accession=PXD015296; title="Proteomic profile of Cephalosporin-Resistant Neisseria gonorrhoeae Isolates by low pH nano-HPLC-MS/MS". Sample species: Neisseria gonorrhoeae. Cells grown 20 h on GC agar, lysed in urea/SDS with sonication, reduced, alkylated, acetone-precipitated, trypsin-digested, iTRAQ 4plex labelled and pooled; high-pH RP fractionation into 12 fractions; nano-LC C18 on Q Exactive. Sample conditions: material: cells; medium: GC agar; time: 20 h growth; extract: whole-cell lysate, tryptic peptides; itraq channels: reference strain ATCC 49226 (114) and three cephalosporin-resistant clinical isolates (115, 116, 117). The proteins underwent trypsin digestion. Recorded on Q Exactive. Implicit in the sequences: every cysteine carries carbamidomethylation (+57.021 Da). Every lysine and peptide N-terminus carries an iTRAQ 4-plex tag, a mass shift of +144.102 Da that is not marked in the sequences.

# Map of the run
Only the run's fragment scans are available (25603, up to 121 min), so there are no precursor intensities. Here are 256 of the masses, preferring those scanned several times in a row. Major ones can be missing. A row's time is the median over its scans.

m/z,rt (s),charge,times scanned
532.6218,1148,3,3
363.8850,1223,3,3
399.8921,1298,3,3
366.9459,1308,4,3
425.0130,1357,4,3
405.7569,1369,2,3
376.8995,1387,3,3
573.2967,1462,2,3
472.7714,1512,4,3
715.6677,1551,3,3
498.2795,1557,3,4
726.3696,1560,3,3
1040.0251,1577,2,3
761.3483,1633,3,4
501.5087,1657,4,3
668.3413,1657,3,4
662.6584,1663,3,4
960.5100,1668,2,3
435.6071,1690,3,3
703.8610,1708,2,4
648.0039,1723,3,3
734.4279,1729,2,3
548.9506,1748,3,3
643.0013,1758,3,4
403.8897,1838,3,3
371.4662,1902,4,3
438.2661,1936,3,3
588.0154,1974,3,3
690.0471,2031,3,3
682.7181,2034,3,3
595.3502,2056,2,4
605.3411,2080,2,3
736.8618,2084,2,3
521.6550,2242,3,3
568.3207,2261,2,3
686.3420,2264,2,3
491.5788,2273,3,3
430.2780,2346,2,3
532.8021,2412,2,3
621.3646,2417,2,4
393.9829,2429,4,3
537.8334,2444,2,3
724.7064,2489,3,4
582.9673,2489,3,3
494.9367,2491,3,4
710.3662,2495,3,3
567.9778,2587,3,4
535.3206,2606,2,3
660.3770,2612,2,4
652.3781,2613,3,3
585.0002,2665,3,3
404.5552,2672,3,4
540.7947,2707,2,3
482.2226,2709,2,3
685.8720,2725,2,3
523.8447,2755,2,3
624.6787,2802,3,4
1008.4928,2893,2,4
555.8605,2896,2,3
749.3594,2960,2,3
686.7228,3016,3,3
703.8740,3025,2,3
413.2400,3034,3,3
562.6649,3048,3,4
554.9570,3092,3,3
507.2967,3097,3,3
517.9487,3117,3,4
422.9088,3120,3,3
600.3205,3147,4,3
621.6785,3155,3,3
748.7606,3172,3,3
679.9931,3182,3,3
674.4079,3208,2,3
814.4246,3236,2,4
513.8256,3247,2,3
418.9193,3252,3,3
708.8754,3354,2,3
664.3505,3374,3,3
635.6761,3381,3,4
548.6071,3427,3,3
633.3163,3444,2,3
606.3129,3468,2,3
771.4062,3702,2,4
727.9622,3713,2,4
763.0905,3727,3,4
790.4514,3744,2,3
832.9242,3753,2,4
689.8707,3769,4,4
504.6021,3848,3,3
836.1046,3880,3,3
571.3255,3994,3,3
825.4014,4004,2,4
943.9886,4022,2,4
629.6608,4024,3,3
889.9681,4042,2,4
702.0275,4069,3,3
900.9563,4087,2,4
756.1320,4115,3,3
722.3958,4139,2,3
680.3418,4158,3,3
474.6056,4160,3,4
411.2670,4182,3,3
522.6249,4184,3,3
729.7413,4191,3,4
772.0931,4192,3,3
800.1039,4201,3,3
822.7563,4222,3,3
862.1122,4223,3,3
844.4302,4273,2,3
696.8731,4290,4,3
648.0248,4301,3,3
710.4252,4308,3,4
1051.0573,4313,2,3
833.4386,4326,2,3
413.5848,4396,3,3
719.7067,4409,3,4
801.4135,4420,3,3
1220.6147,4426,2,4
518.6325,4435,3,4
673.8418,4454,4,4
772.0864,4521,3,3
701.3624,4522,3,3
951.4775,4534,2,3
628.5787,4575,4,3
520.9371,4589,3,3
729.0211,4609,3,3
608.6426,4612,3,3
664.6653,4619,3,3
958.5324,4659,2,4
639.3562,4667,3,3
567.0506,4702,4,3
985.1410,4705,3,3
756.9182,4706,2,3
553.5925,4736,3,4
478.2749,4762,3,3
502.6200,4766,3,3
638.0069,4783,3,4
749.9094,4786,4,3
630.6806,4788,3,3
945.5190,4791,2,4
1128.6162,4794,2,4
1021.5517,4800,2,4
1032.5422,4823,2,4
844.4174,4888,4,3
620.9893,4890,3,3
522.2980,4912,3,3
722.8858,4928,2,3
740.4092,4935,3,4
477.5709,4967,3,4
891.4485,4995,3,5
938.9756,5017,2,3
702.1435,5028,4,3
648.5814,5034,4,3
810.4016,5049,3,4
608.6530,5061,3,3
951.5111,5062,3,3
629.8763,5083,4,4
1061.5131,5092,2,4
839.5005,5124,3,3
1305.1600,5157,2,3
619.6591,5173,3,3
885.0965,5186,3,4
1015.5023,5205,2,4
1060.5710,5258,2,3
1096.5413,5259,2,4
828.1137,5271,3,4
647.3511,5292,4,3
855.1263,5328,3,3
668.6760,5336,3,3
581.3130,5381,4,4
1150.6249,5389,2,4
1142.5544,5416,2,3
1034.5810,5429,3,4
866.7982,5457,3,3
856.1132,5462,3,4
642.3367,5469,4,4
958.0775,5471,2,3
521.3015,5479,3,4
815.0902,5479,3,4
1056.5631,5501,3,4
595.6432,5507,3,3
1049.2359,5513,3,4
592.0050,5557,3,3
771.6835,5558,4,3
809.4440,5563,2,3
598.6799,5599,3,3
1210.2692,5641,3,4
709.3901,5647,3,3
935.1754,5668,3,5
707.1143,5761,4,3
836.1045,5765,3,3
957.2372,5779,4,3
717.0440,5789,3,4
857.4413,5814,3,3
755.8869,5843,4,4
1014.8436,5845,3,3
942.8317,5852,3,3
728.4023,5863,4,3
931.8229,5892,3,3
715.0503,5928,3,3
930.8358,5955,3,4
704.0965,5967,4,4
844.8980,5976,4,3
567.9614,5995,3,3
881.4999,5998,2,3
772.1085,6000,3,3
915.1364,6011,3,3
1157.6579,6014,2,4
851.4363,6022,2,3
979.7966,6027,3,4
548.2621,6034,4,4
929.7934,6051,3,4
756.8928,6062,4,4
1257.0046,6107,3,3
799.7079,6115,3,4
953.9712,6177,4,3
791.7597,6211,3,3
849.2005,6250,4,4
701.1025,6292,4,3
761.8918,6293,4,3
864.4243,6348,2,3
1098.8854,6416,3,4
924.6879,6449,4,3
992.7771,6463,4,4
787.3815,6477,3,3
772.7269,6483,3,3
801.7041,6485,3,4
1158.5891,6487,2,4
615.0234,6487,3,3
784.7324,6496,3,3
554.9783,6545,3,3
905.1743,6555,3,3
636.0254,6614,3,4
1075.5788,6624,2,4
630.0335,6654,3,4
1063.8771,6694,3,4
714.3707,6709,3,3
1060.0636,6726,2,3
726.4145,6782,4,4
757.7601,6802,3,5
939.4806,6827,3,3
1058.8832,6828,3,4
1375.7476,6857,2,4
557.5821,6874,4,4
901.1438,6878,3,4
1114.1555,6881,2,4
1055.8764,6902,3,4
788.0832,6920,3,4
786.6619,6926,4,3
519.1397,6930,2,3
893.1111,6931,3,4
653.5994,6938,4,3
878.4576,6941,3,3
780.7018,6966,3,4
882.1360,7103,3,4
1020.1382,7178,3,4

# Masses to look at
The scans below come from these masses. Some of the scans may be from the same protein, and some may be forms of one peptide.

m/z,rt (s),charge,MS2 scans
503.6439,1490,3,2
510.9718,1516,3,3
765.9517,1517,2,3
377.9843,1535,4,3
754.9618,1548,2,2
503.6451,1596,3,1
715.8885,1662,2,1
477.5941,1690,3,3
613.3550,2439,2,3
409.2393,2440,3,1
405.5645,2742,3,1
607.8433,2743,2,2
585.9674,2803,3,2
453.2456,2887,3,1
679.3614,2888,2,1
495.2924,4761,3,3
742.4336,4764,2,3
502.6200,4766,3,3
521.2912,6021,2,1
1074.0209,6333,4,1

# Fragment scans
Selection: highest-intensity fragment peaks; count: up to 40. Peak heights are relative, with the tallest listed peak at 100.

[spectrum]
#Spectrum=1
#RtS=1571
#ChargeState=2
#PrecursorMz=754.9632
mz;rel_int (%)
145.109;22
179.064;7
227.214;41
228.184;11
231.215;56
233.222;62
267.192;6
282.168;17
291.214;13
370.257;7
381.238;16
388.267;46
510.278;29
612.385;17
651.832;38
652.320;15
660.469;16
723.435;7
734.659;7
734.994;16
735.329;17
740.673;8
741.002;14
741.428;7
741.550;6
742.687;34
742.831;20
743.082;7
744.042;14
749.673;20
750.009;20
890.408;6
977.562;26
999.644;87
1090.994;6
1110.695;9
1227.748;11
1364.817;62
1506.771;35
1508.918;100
Top hit: HVEPLEKPK
ID confidence: 99%
Runners-up: none
Protein: DNA topoisomerase 1 (topA, B4RPY3)
Fragment matches: y1 291.21, y2 388.27, y3 660.47, y6 999.64, y8 1227.75, b1 282.17, b2 381.24, b3 510.28, y2-H2O 370.26, prec 1508.92, PLEK internal 612.39, tag ion 145.11

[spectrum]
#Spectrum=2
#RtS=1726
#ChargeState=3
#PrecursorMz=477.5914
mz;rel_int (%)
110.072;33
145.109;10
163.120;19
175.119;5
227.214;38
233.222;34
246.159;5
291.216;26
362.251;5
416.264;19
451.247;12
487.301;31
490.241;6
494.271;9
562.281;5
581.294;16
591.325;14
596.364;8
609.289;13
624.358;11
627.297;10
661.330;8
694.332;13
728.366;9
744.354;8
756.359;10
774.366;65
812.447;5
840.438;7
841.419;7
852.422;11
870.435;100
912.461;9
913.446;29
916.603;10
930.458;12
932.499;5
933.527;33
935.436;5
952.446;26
Top hit: TIGAHINECK
ID confidence: 99%
Runners-up: none
Protein: Phenylalanine--tRNA ligase alpha subunit (pheS, Q5F9U0)
Fragment matches: y1 291.22, y2 451.25, y4 694.33, b1 246.16, b3 416.26, b4 487.30, b5 624.36, y3-H2O 562.28, a5 596.36, imm(H) 110.07, tag ion 145.11

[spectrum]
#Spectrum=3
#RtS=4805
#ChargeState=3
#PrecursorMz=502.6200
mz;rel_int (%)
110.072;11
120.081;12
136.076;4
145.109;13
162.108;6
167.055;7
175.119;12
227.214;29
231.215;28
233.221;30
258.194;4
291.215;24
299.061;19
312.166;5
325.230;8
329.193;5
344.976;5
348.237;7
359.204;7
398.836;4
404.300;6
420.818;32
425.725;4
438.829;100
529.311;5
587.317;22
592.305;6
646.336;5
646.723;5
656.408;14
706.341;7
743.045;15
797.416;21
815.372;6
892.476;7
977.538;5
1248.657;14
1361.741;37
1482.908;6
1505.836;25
Top hit: LAAEALDITLPGR with a sodium ion in place of a proton (+21.982 Da); the site is not settled
ID confidence: 40%
Runners-up: none
Protein: Phenylalanine--tRNA ligase alpha subunit (pheS, Q5F9U0), if the peptide is right
Fragment matches: y1 175.12, y3 329.19, y6 656.41, y9 977.54, y12 1248.66, b1 258.19, b4 529.31, y3-NH3 312.17, prec 1505.84, tag ion 145.11

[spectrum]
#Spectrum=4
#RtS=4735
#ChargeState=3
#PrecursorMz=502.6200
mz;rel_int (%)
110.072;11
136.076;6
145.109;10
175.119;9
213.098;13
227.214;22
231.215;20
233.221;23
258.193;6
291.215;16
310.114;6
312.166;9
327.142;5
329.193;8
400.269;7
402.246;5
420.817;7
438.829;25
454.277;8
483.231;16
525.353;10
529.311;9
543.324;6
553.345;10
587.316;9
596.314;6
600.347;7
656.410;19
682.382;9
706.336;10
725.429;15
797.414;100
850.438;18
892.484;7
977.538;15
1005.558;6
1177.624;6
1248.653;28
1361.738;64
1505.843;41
Top hit: not identified

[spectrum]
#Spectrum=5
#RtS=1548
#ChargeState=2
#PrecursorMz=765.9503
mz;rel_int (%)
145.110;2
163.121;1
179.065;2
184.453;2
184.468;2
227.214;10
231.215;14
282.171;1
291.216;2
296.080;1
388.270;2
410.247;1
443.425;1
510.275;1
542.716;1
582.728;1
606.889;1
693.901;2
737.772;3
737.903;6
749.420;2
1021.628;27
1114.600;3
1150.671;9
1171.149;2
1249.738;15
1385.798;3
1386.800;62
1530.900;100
Relative to scan 1, this peptide measures about 21.97 Da heavier. Recurring here: that scan's b1, b3, y1 and y2. Shifted by that mass: that scan's y6 to 1021.63, y8 to 1249.74.
Top hit: HVEPLEKPK plus a sodium ion in place of a proton (+21.982 Da), site not determined
ID confidence: 90%
Runners-up: none
Protein: DNA topoisomerase 1 (topA, B4RPY3)
Fragment matches: y1 291.22, y2 388.27, y6 1021.63, y7 1150.67, y8 1249.74, b1 282.17, b3 510.28, prec 1530.90, tag ion 145.11

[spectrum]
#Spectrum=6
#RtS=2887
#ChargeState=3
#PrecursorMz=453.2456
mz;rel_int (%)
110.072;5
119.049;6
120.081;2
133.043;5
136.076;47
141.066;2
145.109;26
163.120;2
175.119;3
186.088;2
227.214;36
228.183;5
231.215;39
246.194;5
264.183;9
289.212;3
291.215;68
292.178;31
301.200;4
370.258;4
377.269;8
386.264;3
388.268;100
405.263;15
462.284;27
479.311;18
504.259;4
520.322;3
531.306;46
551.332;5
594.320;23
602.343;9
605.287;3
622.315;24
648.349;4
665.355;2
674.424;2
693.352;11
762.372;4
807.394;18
Top hit: FIGCANYPK
ID confidence: 99%
Runners-up: none
Protein: DNA topoisomerase 1 (topA, B4RPY3)
Fragment matches: y1 291.22, y2 388.27, y3 551.33, b1 292.18, b2 405.26, b3 462.28, b4 622.32, b5 693.35, b6 807.39, y2-H2O 370.26, y4-NH3 648.35, a1 264.18, a2 377.27, a4 594.32, a5 665.36, AN internal 186.09, imm(F) 120.08, imm(C(cam)) 133.04, imm(Y) 136.08, tag ion 145.11

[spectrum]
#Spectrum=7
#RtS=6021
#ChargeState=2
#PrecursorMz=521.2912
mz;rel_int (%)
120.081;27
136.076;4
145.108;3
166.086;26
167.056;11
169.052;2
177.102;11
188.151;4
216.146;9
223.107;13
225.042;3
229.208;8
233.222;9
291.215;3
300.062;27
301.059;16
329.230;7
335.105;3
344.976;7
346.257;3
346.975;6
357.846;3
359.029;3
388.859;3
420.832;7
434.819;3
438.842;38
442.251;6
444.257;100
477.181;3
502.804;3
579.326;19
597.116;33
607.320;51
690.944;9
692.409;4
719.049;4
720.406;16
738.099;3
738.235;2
Top hit: ALDYLVGF
ID confidence: 99%
Runners-up: none
Protein: DNA topoisomerase 1 (topA, B4RPY3)
Fragment matches: y1 166.09, y2 223.11, b1 216.15, b2 329.23, b3 444.26, b4 607.32, b5 720.41, a1 188.15, a4 579.33, a5 692.41, imm(F) 120.08, imm(Y) 136.08, tag ion 145.11

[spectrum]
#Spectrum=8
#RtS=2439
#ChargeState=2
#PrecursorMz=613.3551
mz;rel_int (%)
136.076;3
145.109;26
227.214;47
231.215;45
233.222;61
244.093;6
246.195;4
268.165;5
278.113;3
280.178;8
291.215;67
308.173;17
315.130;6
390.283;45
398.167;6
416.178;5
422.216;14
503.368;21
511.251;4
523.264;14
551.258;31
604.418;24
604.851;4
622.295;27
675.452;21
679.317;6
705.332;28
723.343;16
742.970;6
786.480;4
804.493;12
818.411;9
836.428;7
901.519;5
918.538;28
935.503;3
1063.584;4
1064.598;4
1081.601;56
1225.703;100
Top hit: YNEATLVK
ID confidence: 99%
Runners-up: none
Protein: DNA topoisomerase 1 (topA, B4RPY3)
Fragment matches: y1 291.22, y2 390.28, y3 503.37, y4 604.42, y5 675.45, y6 804.49, y7 918.54, b1 308.17, b2 422.22, b3 551.26, b4 622.30, b5 723.34, b6 836.43, b7 935.50, y6-H2O 786.48, y7-NH3 901.52, b5-H2O 705.33, b6-H2O 818.41, a1 280.18, a3 523.26, prec 1225.70, NE internal 244.09, NEA internal 315.13, NEAT internal 416.18, imm(Y) 136.08, tag ion 145.11

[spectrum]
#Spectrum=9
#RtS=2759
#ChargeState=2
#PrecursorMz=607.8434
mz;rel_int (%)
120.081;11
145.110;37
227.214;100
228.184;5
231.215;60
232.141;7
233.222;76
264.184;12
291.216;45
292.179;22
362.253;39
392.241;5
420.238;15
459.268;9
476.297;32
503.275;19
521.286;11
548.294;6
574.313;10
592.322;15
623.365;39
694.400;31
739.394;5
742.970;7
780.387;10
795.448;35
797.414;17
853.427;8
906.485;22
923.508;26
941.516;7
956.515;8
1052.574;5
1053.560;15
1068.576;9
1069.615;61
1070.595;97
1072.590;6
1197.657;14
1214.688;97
Top hit: FQTAFNAK
ID confidence: 99%
Runners-up: none
Protein: Phenylalanine--tRNA ligase alpha subunit (pheS, Q5F9U0)
Fragment matches: y1 291.22, y2 362.25, y3 476.30, y4 623.37, y5 694.40, y6 795.45, y7 923.51, b1 292.18, b2 420.24, b3 521.29, b4 592.32, b5 739.39, b6 853.43, y3-NH3 459.27, y7-NH3 906.49, b3-H2O 503.28, b4-H2O 574.31, a1 264.18, a2 392.24, prec 1214.69, imm(F) 120.08, tag ion 145.11

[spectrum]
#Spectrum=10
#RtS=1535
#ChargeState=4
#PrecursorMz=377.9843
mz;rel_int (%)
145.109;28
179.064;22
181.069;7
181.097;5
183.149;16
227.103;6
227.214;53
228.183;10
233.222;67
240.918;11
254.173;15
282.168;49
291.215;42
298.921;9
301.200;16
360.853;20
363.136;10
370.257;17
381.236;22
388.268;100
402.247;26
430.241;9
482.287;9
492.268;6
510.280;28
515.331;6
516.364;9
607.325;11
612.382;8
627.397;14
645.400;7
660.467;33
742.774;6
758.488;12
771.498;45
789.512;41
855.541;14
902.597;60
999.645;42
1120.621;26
The same neutral mass as scan 1, at another charge. Recurring here: that scan's b1, b2, b3, y1, y2, y3 and y6.
Top hit: HVEPLEKPK
ID confidence: 99%
Runners-up: none
Protein: DNA topoisomerase 1 (topA, B4RPY3)
Fragment matches: y1 291.22, y2 388.27, y3 660.47, y4 789.51, y5 902.60, y6 999.65, b1 282.17, b2 381.24, b3 510.28, y2-H2O 370.26, y4-H2O 771.50, b3-H2O 492.27, a1 254.17, a3 482.29, EP internal 227.10, EK internal 402.25, LEK internal 515.33, PLEK internal 612.38, tag ion 145.11

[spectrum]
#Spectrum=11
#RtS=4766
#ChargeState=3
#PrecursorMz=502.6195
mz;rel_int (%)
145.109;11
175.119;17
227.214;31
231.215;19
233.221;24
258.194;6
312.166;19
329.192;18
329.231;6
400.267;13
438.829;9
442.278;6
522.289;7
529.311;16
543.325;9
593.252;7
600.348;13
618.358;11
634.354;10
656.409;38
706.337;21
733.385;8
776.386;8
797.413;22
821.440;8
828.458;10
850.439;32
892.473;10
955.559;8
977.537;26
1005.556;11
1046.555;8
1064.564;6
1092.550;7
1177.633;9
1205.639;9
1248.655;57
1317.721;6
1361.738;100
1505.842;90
Top hit: LAAEALDITLPGR + a sodium ion in place of a proton (+21.982 Da) (site open)
ID confidence: 90%
Runners-up: none
Protein: Phenylalanine--tRNA ligase alpha subunit (pheS, Q5F9U0)
Fragment matches: y1 175.12, y3 329.19, y4 442.28, y5 543.33, y6 656.41, y9 977.54, y12 1248.66, b1 258.19, b2 329.23, b3 400.27, b4 529.31, b5 600.35, b7 850.44, b9 1064.56, y3-NH3 312.17, y7-NH3 776.39, b9-H2O 1046.56, prec 1505.84, tag ion 145.11

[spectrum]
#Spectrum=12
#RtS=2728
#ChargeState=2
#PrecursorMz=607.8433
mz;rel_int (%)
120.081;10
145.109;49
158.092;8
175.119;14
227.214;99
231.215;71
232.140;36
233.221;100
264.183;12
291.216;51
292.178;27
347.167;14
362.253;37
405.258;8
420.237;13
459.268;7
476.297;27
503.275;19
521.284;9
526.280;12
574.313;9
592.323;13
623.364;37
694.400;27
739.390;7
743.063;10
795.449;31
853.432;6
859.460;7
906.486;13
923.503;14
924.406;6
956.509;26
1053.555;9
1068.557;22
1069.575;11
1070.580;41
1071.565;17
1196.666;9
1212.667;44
The same precursor as scan 9. Shared peaks include scan 9's b6, y1, y2, y3, y4, y5, y6 and y7.
Top hit: FQTAFNAK
ID confidence: 99%
Runners-up: none
Protein: Phenylalanine--tRNA ligase alpha subunit (pheS, Q5F9U0)
Fragment matches: y1 291.22, y2 362.25, y3 476.30, y4 623.36, y5 694.40, y6 795.45, y7 923.50, b1 292.18, b2 420.24, b3 521.28, b4 592.32, b5 739.39, b6 853.43, y3-NH3 459.27, y7-NH3 906.49, b3-H2O 503.28, b4-H2O 574.31, a1 264.18, imm(F) 120.08, tag ion 145.11

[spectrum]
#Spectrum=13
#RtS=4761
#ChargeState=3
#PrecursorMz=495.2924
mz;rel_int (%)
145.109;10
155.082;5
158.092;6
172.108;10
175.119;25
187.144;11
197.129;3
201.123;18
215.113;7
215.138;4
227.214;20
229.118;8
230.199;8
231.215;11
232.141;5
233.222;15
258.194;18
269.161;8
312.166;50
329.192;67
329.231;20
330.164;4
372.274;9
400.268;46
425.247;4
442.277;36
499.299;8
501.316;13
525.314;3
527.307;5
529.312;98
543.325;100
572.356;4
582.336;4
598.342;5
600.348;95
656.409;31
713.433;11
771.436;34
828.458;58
Against scan 11, this peptide measures about 21.98 Da lighter. Recurring here: scan 11's b3, b4, b5, y1, y3, y4, y5 and y6. Moved by the same mass: scan 11's b7 to 828.46.
Top hit: LAAEALDITLPGR
ID confidence: 99%
Runners-up: none
Protein: Phenylalanine--tRNA ligase alpha subunit (pheS, Q5F9U0)
Fragment matches: y1 175.12, y2 232.14, y3 329.19, y4 442.28, y5 543.33, y6 656.41, y7 771.44, b1 258.19, b2 329.23, b3 400.27, b4 529.31, b5 600.35, b6 713.43, b7 828.46, y1-NH3 158.09, y2-NH3 215.11, y3-NH3 312.17, y4-NH3 425.25, y5-H2O 525.31, b5-H2O 582.34, a1 230.20, a3 372.27, a4 501.32, a5 572.36, PG internal 155.08, IT-CO internal 187.14, IT-H2O internal 197.13, LD-CO internal 201.12, IT internal 215.14, LD internal 229.12, DIT internal 330.16, tag ion 145.11

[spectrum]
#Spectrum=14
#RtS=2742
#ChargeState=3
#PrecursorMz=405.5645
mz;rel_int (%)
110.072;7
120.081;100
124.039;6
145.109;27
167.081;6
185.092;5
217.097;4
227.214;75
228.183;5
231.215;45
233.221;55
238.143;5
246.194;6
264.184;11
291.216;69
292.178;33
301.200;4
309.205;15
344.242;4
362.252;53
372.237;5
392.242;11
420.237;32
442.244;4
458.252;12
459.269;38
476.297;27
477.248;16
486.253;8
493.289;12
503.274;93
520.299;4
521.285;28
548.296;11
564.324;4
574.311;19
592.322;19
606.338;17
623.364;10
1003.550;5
The same neutral mass as scan 12, in a different charge state and at about the same time. Shared peaks include that scan's b1, b2, b3, b4, y1, y2, y3 and y4.
Top hit: FQTAFNAK
ID confidence: 99%
Runners-up: none
Protein: Phenylalanine--tRNA ligase alpha subunit (pheS, Q5F9U0)
Fragment matches: y1 291.22, y2 362.25, y3 476.30, y4 623.36, b1 292.18, b2 420.24, b3 521.29, b4 592.32, y2-H2O 344.24, y3-NH3 459.27, y4-NH3 606.34, b3-H2O 503.27, b4-H2O 574.31, a1 264.18, a2 392.24, a3 493.29, a4 564.32, imm(F) 120.08, tag ion 145.11

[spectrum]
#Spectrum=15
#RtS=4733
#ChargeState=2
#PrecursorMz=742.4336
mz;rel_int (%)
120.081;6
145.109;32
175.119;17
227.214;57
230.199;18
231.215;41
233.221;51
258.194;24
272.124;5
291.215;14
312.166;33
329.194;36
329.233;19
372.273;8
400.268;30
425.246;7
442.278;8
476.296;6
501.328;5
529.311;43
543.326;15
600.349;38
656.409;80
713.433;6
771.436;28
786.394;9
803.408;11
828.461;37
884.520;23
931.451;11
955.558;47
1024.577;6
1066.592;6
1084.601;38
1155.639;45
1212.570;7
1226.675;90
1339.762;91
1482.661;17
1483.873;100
Same neutral mass as scan 13, at another charge and at about the same time. The peaks in common include that scan's b6, b7, y1, y3, y4, y5, y6 and y7.
Top hit: LAAEALDITLPGR
ID confidence: 99%
Runners-up: none
Protein: Phenylalanine--tRNA ligase alpha subunit (pheS, Q5F9U0)
Fragment matches: y1 175.12, y3 329.19, y4 442.28, y5 543.33, y6 656.41, y7 771.44, y8 884.52, y9 955.56, y10 1084.60, y11 1155.64, y12 1226.68, b1 258.19, b2 329.23, b3 400.27, b4 529.31, b5 600.35, b6 713.43, b7 828.46, y3-NH3 312.17, y10-H2O 1066.59, b9-H2O 1024.58, a1 230.20, a3 372.27, AAE internal 272.12, tag ion 145.11

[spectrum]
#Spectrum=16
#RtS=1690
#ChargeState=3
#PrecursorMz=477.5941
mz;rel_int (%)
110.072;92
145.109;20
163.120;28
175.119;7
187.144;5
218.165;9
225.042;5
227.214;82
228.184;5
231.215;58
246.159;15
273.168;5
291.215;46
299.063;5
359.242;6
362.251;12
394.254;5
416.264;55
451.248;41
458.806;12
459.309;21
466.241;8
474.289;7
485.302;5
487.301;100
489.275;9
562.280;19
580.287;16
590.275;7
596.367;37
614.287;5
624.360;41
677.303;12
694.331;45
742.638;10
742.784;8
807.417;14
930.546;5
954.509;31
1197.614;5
The same precursor as scan 2. Recurring here: scan 2's b1, b3, b4, b5, y1, y2 and y4.
Top hit: TIGAHINECK
ID confidence: 99%
Runners-up: none
Protein: Phenylalanine--tRNA ligase alpha subunit (pheS, Q5F9U0)
Fragment matches: y1 291.22, y2 451.25, y3 580.29, y4 694.33, y5 807.42, b1 246.16, b2 359.24, b3 416.26, b4 487.30, b5 624.36, y3-H2O 562.28, y4-NH3 677.30, a1 218.17, a4 459.31, a5 596.37, imm(H) 110.07, tag ion 145.11

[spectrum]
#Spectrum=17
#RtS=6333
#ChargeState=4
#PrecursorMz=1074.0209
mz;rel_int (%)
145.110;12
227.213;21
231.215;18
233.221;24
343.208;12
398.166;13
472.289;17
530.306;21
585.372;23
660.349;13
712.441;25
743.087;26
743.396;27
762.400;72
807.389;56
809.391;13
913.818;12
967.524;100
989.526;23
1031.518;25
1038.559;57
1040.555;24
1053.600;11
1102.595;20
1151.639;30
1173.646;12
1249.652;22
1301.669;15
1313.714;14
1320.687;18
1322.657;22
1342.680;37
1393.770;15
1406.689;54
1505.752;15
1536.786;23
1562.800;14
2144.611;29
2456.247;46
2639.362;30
Top hit: VVELFHGM(ox)GFEVADGPEIEDDFHNFQALNIPANHPAR
ID confidence: 90%
Runners-up: none
Protein: Phenylalanine--tRNA ligase alpha subunit (pheS, Q5F9U0)
Fragment matches: y3 343.21, y7 762.40, y9 989.53, y11 1173.65, b3 472.29, b4 585.37, b11 1406.69, b12 1505.75, b11-CH4SO 1342.68, tag ion 145.11

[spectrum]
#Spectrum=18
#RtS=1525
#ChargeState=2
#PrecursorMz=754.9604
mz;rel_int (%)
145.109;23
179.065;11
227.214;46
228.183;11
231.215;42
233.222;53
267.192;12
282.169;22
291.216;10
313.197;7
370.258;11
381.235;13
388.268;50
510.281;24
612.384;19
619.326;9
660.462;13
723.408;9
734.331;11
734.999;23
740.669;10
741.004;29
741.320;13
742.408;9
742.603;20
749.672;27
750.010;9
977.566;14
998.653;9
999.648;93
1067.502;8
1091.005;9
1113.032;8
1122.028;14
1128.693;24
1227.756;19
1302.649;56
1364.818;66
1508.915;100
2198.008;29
The same neutral mass as scan 10, in a different charge state and at about the same time. The peaks in common include that scan's b1, b2, b3, y1, y2, y3 and y6.
Top hit: HVEPLEKPK
ID confidence: 99%
Runners-up: none
Protein: DNA topoisomerase 1 (topA, B4RPY3)
Fragment matches: y1 291.22, y2 388.27, y3 660.46, y6 999.65, y7 1128.69, y8 1227.76, b1 282.17, b2 381.24, b3 510.28, y2-H2O 370.26, prec 1508.92, PLEK internal 612.38, tag ion 145.11

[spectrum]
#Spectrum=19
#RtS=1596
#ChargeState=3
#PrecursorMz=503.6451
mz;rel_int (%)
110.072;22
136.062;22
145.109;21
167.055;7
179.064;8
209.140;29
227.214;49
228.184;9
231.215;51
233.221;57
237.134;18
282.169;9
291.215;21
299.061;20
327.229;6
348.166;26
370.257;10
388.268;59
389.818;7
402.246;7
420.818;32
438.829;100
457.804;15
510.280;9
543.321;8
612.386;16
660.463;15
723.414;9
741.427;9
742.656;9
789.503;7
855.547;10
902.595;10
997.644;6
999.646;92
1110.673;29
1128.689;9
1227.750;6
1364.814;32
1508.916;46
Same neutral mass as scan 1, at another charge and at about the same time. The peaks in common include scan 1's b1, b3, y1, y2, y3, y6 and y8.
Top hit: HVEPLEKPK
ID confidence: 99%
Runners-up: none
Protein: DNA topoisomerase 1 (topA, B4RPY3)
Fragment matches: y1 291.22, y2 388.27, y3 660.46, y4 789.50, y5 902.60, y6 999.65, y7 1128.69, y8 1227.75, b1 282.17, b3 510.28, y2-H2O 370.26, y7-H2O 1110.67, prec 1508.92, PLEK internal 612.39, imm(H) 110.07, tag ion 145.11

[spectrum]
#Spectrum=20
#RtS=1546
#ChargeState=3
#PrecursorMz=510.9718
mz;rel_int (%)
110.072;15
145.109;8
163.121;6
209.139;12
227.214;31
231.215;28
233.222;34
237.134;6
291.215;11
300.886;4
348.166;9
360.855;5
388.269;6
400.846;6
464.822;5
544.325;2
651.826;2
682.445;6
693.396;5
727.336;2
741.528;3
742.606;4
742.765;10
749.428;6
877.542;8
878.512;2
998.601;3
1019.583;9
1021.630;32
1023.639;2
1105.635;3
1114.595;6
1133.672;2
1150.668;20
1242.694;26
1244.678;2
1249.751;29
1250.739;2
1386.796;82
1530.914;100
Same neutral mass as scan 5, at another charge and at about the same time. Recurring here: that scan's y1, y2, y6, y7 and y8.
Top hit: HVEPLEKPK with a sodium ion in place of a proton (+21.982 Da) (unlocalised)
ID confidence: 90%
Runners-up: none
Protein: DNA topoisomerase 1 (topA, B4RPY3)
Fragment matches: y1 291.22, y2 388.27, y6 1021.63, y7 1150.67, y8 1249.75, imm(H) 110.07, tag ion 145.11

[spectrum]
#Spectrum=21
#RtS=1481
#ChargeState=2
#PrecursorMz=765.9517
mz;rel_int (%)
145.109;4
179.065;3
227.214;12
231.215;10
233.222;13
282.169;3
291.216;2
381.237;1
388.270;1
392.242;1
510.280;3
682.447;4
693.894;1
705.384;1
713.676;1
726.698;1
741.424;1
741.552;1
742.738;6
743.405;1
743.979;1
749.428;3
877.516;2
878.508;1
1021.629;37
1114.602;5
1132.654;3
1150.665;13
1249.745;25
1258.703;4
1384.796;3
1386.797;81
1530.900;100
The same precursor as scan 5. Shared peaks include that scan's b1, b3, y1, y2, y6, y7 and y8.
Top hit: HVEPLEKPK with a sodium ion in place of a proton (+21.982 Da) (unlocalised)
ID confidence: 90%
Runners-up: none
Protein: DNA topoisomerase 1 (topA, B4RPY3)
Fragment matches: y1 291.22, y2 388.27, y6 1021.63, y7 1150.67, y8 1249.75, b1 282.17, b2 381.24, b3 510.28, y7-H2O 1132.65, prec 1530.90, tag ion 145.11

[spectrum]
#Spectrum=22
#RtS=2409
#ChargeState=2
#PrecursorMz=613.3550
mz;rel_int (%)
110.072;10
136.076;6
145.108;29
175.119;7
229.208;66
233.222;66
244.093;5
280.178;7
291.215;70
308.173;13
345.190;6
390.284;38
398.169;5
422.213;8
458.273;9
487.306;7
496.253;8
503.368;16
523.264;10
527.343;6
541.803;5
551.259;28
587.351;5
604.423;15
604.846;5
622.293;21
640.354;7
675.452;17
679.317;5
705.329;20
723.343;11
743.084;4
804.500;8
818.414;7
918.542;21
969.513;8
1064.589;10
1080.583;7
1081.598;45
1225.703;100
The same precursor as scan 8. The peaks in common include scan 8's b4, b5, y1, y2, y3, y5, y6 and y7.
Top hit: YNEATLVK
ID confidence: 99%
Runners-up: none
Protein: DNA topoisomerase 1 (topA, B4RPY3)
Fragment matches: y1 291.22, y2 390.28, y3 503.37, y5 675.45, y6 804.50, y7 918.54, b1 308.17, b2 422.21, b3 551.26, b4 622.29, b5 723.34, b5-H2O 705.33, b6-H2O 818.41, a1 280.18, a3 523.26, prec-NH3(2+) 604.85, prec 1225.70, NE internal 244.09, imm(Y) 136.08, tag ion 145.11

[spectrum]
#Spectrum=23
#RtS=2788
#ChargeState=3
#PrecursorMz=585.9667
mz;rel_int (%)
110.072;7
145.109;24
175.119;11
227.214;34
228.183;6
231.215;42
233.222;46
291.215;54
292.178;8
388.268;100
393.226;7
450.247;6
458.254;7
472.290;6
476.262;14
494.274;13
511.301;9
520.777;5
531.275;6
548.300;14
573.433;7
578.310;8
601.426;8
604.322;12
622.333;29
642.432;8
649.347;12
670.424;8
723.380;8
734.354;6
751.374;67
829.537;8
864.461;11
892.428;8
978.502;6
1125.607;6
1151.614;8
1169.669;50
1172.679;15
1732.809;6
Top hit: FTTQELNETCPK
ID confidence: 99%
Runners-up: none
Protein: DNA topoisomerase 1 (topA, B4RPY3)
Fragment matches: y1 291.22, y2 388.27, y3 548.30, y4 649.35, y6 892.43, b1 292.18, b2 393.23, b3 494.27, b4 622.33, b5 751.37, b6 864.46, b7 978.50, y3-NH3 531.28, b3-H2O 476.26, b4-H2O 604.32, b5-NH3 734.35, a5 723.38, tag ion 145.11

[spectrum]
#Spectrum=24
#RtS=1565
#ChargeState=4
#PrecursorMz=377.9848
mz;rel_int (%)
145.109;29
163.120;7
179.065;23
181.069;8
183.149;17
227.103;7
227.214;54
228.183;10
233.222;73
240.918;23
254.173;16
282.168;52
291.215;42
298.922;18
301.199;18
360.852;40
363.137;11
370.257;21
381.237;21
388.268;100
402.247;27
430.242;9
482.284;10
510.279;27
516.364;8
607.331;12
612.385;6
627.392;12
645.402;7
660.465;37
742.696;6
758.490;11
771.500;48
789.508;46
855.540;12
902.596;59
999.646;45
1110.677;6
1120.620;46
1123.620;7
The same neutral mass as scan 1, at another charge and at about the same time. The peaks in common include scan 1's b1, b2, b3, y1, y2, y3 and y6.
Top hit: HVEPLEKPK
ID confidence: 99%
Runners-up: none
Protein: DNA topoisomerase 1 (topA, B4RPY3)
Fragment matches: y1 291.22, y2 388.27, y3 660.47, y4 789.51, y5 902.60, y6 999.65, b1 282.17, b2 381.24, b3 510.28, b4 607.33, y2-H2O 370.26, y4-H2O 771.50, y7-H2O 1110.68, a1 254.17, a3 482.28, EP internal 227.10, EK internal 402.25, PLEK internal 612.39, tag ion 145.11

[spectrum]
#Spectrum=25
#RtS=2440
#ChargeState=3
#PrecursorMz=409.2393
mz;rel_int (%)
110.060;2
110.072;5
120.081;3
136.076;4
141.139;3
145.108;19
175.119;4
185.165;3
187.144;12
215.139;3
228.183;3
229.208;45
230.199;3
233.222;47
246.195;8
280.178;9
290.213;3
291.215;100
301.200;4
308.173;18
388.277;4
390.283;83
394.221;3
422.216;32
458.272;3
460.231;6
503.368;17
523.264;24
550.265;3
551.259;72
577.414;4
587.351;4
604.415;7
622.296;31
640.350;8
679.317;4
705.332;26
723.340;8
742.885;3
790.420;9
Same neutral mass as scan 8, in a different charge state and at about the same time. The peaks in common include scan 8's b2, b3, b4, b5, y1, y2, y3 and y4.
Top hit: YNEATLVK
ID confidence: 99%
Runners-up: none
Protein: DNA topoisomerase 1 (topA, B4RPY3)
Fragment matches: y1 291.22, y2 390.28, y3 503.37, y4 604.42, b1 308.17, b2 422.22, b3 551.26, b4 622.30, b5 723.34, b5-H2O 705.33, a1 280.18, a2 394.22, a3 523.26, TL-CO internal 187.14, TL internal 215.14, imm(Y) 136.08, tag ion 145.11

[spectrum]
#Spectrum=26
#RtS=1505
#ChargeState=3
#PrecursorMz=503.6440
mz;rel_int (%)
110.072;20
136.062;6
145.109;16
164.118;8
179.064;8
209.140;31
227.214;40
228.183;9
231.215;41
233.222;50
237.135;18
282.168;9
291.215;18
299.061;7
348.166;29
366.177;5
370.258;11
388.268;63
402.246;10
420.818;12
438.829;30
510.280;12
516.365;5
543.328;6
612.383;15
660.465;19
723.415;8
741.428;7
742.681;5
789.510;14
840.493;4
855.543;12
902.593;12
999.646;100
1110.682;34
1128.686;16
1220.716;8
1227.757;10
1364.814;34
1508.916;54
Same neutral mass as scan 24, in a different charge state. Recurring here: that scan's b1, b3, y1, y2, y3, y4, y5 and y6.
Top hit: HVEPLEKPK
ID confidence: 99%
Runners-up: none
Protein: DNA topoisomerase 1 (topA, B4RPY3)
Fragment matches: y1 291.22, y2 388.27, y3 660.47, y4 789.51, y5 902.59, y6 999.65, y7 1128.69, y8 1227.76, b1 282.17, b3 510.28, y2-H2O 370.26, y7-H2O 1110.68, prec 1508.92, EK internal 402.25, PLEK internal 612.38, imm(H) 110.07, tag ion 145.11

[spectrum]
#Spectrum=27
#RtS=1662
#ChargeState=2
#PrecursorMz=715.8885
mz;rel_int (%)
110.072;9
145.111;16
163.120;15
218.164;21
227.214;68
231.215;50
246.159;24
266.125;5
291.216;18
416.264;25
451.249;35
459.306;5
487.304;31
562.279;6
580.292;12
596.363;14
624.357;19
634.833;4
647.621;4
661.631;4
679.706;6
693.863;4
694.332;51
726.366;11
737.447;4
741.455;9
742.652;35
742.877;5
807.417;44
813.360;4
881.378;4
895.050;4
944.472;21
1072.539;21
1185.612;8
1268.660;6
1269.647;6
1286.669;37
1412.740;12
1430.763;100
Same neutral mass as scan 16, at another charge and at about the same time. Recurring here: that scan's b3, b4, b5, y1, y2, y3, y4 and y5.
Top hit: TIGAHINECK
ID confidence: 99%
Runners-up: none
Protein: Phenylalanine--tRNA ligase alpha subunit (pheS, Q5F9U0)
Fragment matches: y1 291.22, y2 451.25, y3 580.29, y4 694.33, y5 807.42, y6 944.47, y8 1072.54, y9 1185.61, b1 246.16, b3 416.26, b4 487.30, b5 624.36, b6 737.45, y3-H2O 562.28, a1 218.16, a4 459.31, a5 596.36, prec 1430.76, GAH internal 266.13, imm(H) 110.07, tag ion 145.11

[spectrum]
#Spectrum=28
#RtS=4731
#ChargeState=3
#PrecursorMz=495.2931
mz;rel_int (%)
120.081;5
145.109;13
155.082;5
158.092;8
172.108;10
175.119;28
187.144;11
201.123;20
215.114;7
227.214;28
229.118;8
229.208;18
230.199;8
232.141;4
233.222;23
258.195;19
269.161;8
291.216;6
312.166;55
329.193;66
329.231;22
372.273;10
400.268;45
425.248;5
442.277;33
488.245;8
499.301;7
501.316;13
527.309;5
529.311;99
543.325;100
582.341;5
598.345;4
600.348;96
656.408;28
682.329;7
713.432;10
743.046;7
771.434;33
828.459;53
Same precursor as scan 13. Shared peaks include scan 13's b7, y1, y2, y3, y4, y5, y6 and y7.
Top hit: LAAEALDITLPGR
ID confidence: 99%
Runners-up: none
Protein: Phenylalanine--tRNA ligase alpha subunit (pheS, Q5F9U0)
Fragment matches: y1 175.12, y2 232.14, y3 329.19, y4 442.28, y5 543.33, y6 656.41, y7 771.43, b1 258.20, b2 329.23, b3 400.27, b4 529.31, b5 600.35, b6 713.43, b7 828.46, y1-NH3 158.09, y2-NH3 215.11, y3-NH3 312.17, y4-NH3 425.25, b5-H2O 582.34, a1 230.20, a3 372.27, a4 501.32, PG internal 155.08, LD-CO internal 201.12, LD internal 229.12, tag ion 145.11

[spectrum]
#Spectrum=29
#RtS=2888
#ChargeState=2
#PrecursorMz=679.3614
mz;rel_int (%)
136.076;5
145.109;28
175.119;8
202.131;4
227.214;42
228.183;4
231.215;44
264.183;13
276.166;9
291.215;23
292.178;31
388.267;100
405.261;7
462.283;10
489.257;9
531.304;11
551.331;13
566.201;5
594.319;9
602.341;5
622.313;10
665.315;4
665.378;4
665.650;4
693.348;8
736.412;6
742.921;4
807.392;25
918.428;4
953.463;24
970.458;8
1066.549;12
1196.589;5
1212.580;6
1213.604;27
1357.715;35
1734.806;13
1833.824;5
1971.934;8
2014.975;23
Same neutral mass as scan 6, at another charge and at about the same time. Recurring here: scan 6's b2, b3, b4, b5, b6, y1, y2 and y3.
Top hit: FIGCANYPK
ID confidence: 99%
Runners-up: none
Protein: DNA topoisomerase 1 (topA, B4RPY3)
Fragment matches: y1 291.22, y2 388.27, y3 551.33, y4 665.38, y5 736.41, y7 953.46, y8 1066.55, b1 292.18, b2 405.26, b3 462.28, b4 622.31, b5 693.35, b6 807.39, b7 970.46, a1 264.18, a4 594.32, prec 1357.72, imm(Y) 136.08, tag ion 145.11

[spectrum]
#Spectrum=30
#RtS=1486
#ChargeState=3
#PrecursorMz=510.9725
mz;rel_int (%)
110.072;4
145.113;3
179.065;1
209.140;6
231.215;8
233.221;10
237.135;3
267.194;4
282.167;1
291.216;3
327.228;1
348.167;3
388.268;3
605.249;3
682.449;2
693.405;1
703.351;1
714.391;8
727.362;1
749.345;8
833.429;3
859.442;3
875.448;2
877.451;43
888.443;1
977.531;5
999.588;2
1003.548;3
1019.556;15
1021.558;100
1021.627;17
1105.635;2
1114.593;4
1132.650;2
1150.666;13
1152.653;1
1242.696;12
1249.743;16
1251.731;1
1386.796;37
Same precursor as scan 20. Shared peaks include scan 20's y1, y2, y6, y7 and y8.
Top hit: HVEPLEKPK with a sodium ion in place of a proton (+21.982 Da) (unlocalised)
ID confidence: 90%
Runners-up: none
Protein: DNA topoisomerase 1 (topA, B4RPY3)
Fragment matches: y1 291.22, y2 388.27, y6 1021.63, y7 1150.67, y8 1249.74, b1 282.17, y7-H2O 1132.65, imm(H) 110.07

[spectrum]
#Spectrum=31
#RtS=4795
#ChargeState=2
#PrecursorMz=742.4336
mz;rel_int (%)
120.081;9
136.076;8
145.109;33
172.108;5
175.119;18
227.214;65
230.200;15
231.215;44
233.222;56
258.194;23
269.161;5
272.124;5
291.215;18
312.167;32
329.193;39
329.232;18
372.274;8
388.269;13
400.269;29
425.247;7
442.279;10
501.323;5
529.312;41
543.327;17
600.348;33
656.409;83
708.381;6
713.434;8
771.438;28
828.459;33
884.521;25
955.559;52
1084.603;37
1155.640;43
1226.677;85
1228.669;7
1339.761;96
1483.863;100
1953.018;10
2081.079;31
The same precursor as scan 15. Shared peaks include that scan's y5, y6, y7, y8, y9, y10, y11 and y12.
Top hit: LAAEALDITLPGR
ID confidence: 99%
Runners-up: none
Protein: Phenylalanine--tRNA ligase alpha subunit (pheS, Q5F9U0)
Fragment matches: y1 175.12, y3 329.19, y4 442.28, y5 543.33, y6 656.41, y7 771.44, y8 884.52, y9 955.56, y10 1084.60, y11 1155.64, y12 1226.68, b1 258.19, b2 329.23, b3 400.27, b4 529.31, b5 600.35, b6 713.43, b7 828.46, y3-NH3 312.17, y4-NH3 425.25, a1 230.20, a3 372.27, prec 1483.86, AAE internal 272.12, tag ion 145.11

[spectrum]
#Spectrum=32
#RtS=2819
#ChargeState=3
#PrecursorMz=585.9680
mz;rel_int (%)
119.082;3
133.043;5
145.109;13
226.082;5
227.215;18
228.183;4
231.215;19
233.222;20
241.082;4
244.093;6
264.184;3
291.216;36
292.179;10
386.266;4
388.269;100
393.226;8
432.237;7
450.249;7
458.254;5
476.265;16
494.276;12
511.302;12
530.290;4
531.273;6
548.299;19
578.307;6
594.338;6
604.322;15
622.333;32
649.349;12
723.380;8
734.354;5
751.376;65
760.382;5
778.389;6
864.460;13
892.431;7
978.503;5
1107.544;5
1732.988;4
The same precursor as scan 23. The peaks in common include scan 23's b5, b6, b7, y1, y2, y3, y4 and y6.
Top hit: FTTQELNETCPK
ID confidence: 99%
Runners-up: none
Protein: DNA topoisomerase 1 (topA, B4RPY3)
Fragment matches: y1 291.22, y2 388.27, y3 548.30, y4 649.35, y5 778.39, y6 892.43, b1 292.18, b2 393.23, b3 494.28, b4 622.33, b5 751.38, b6 864.46, b7 978.50, b8 1107.54, y3-H2O 530.29, y3-NH3 531.27, y5-H2O 760.38, b3-H2O 476.27, b4-H2O 604.32, b5-NH3 734.35, a1 264.18, a4 594.34, a5 723.38, NE-H2O internal 226.08, NE internal 244.09, imm(C(cam)) 133.04, tag ion 145.11

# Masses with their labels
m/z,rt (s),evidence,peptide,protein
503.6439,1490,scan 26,HVEPLEKPK,topA
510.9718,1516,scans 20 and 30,HVEPLEKPK with a sodium ion in place of a proton (+21.982 Da); the site is not settled,topA
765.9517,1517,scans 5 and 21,"HVEPLEKPK plus a sodium ion in place of a proton (+21.982 Da), site not determined",topA
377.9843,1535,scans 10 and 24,HVEPLEKPK,topA
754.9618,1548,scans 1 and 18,HVEPLEKPK,topA
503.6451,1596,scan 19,HVEPLEKPK,topA
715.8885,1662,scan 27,TIGAHINECK,pheS
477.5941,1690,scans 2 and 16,TIGAHINECK,pheS
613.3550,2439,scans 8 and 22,YNEATLVK,topA
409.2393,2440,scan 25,YNEATLVK,topA
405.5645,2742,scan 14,FQTAFNAK,pheS
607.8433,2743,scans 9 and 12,FQTAFNAK,pheS
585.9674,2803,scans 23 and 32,FTTQELNETCPK,topA
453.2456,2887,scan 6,FIGCANYPK,topA
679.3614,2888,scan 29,FIGCANYPK,topA
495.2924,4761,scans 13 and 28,LAAEALDITLPGR,pheS
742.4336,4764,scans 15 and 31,LAAEALDITLPGR,pheS
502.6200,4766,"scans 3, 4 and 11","LAAEALDITLPGR and a sodium ion in place of a proton (+21.982 Da), position not fixed by the fragments",pheS
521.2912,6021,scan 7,ALDYLVGF,topA
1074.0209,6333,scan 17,VVELFHGM(ox)GFEVADGPEIEDDFHNFQALNIPANHPAR,pheS

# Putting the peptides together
- Scans 1, 5, 6, 7, 8, 10, 18, 19, 20, 21, 22, 23, 24, 25, 26, 29, 30 and 32: 5 peptides of DNA topoisomerase 1 (topA, B4RPY3). These scans cover residues 161-168, 483-490, 592-603, 678-686 and 689-697 of its 784 residues.
- Scans 2, 9, 11, 12, 13, 14, 15, 16, 17, 27, 28 and 31: 4 peptides of Phenylalanine--tRNA ligase alpha subunit (pheS, Q5F9U0). These scans cover residues 57-66, 69-76, 89-101 and 120-156 of its 339 residues. Scan 3 may belong here too.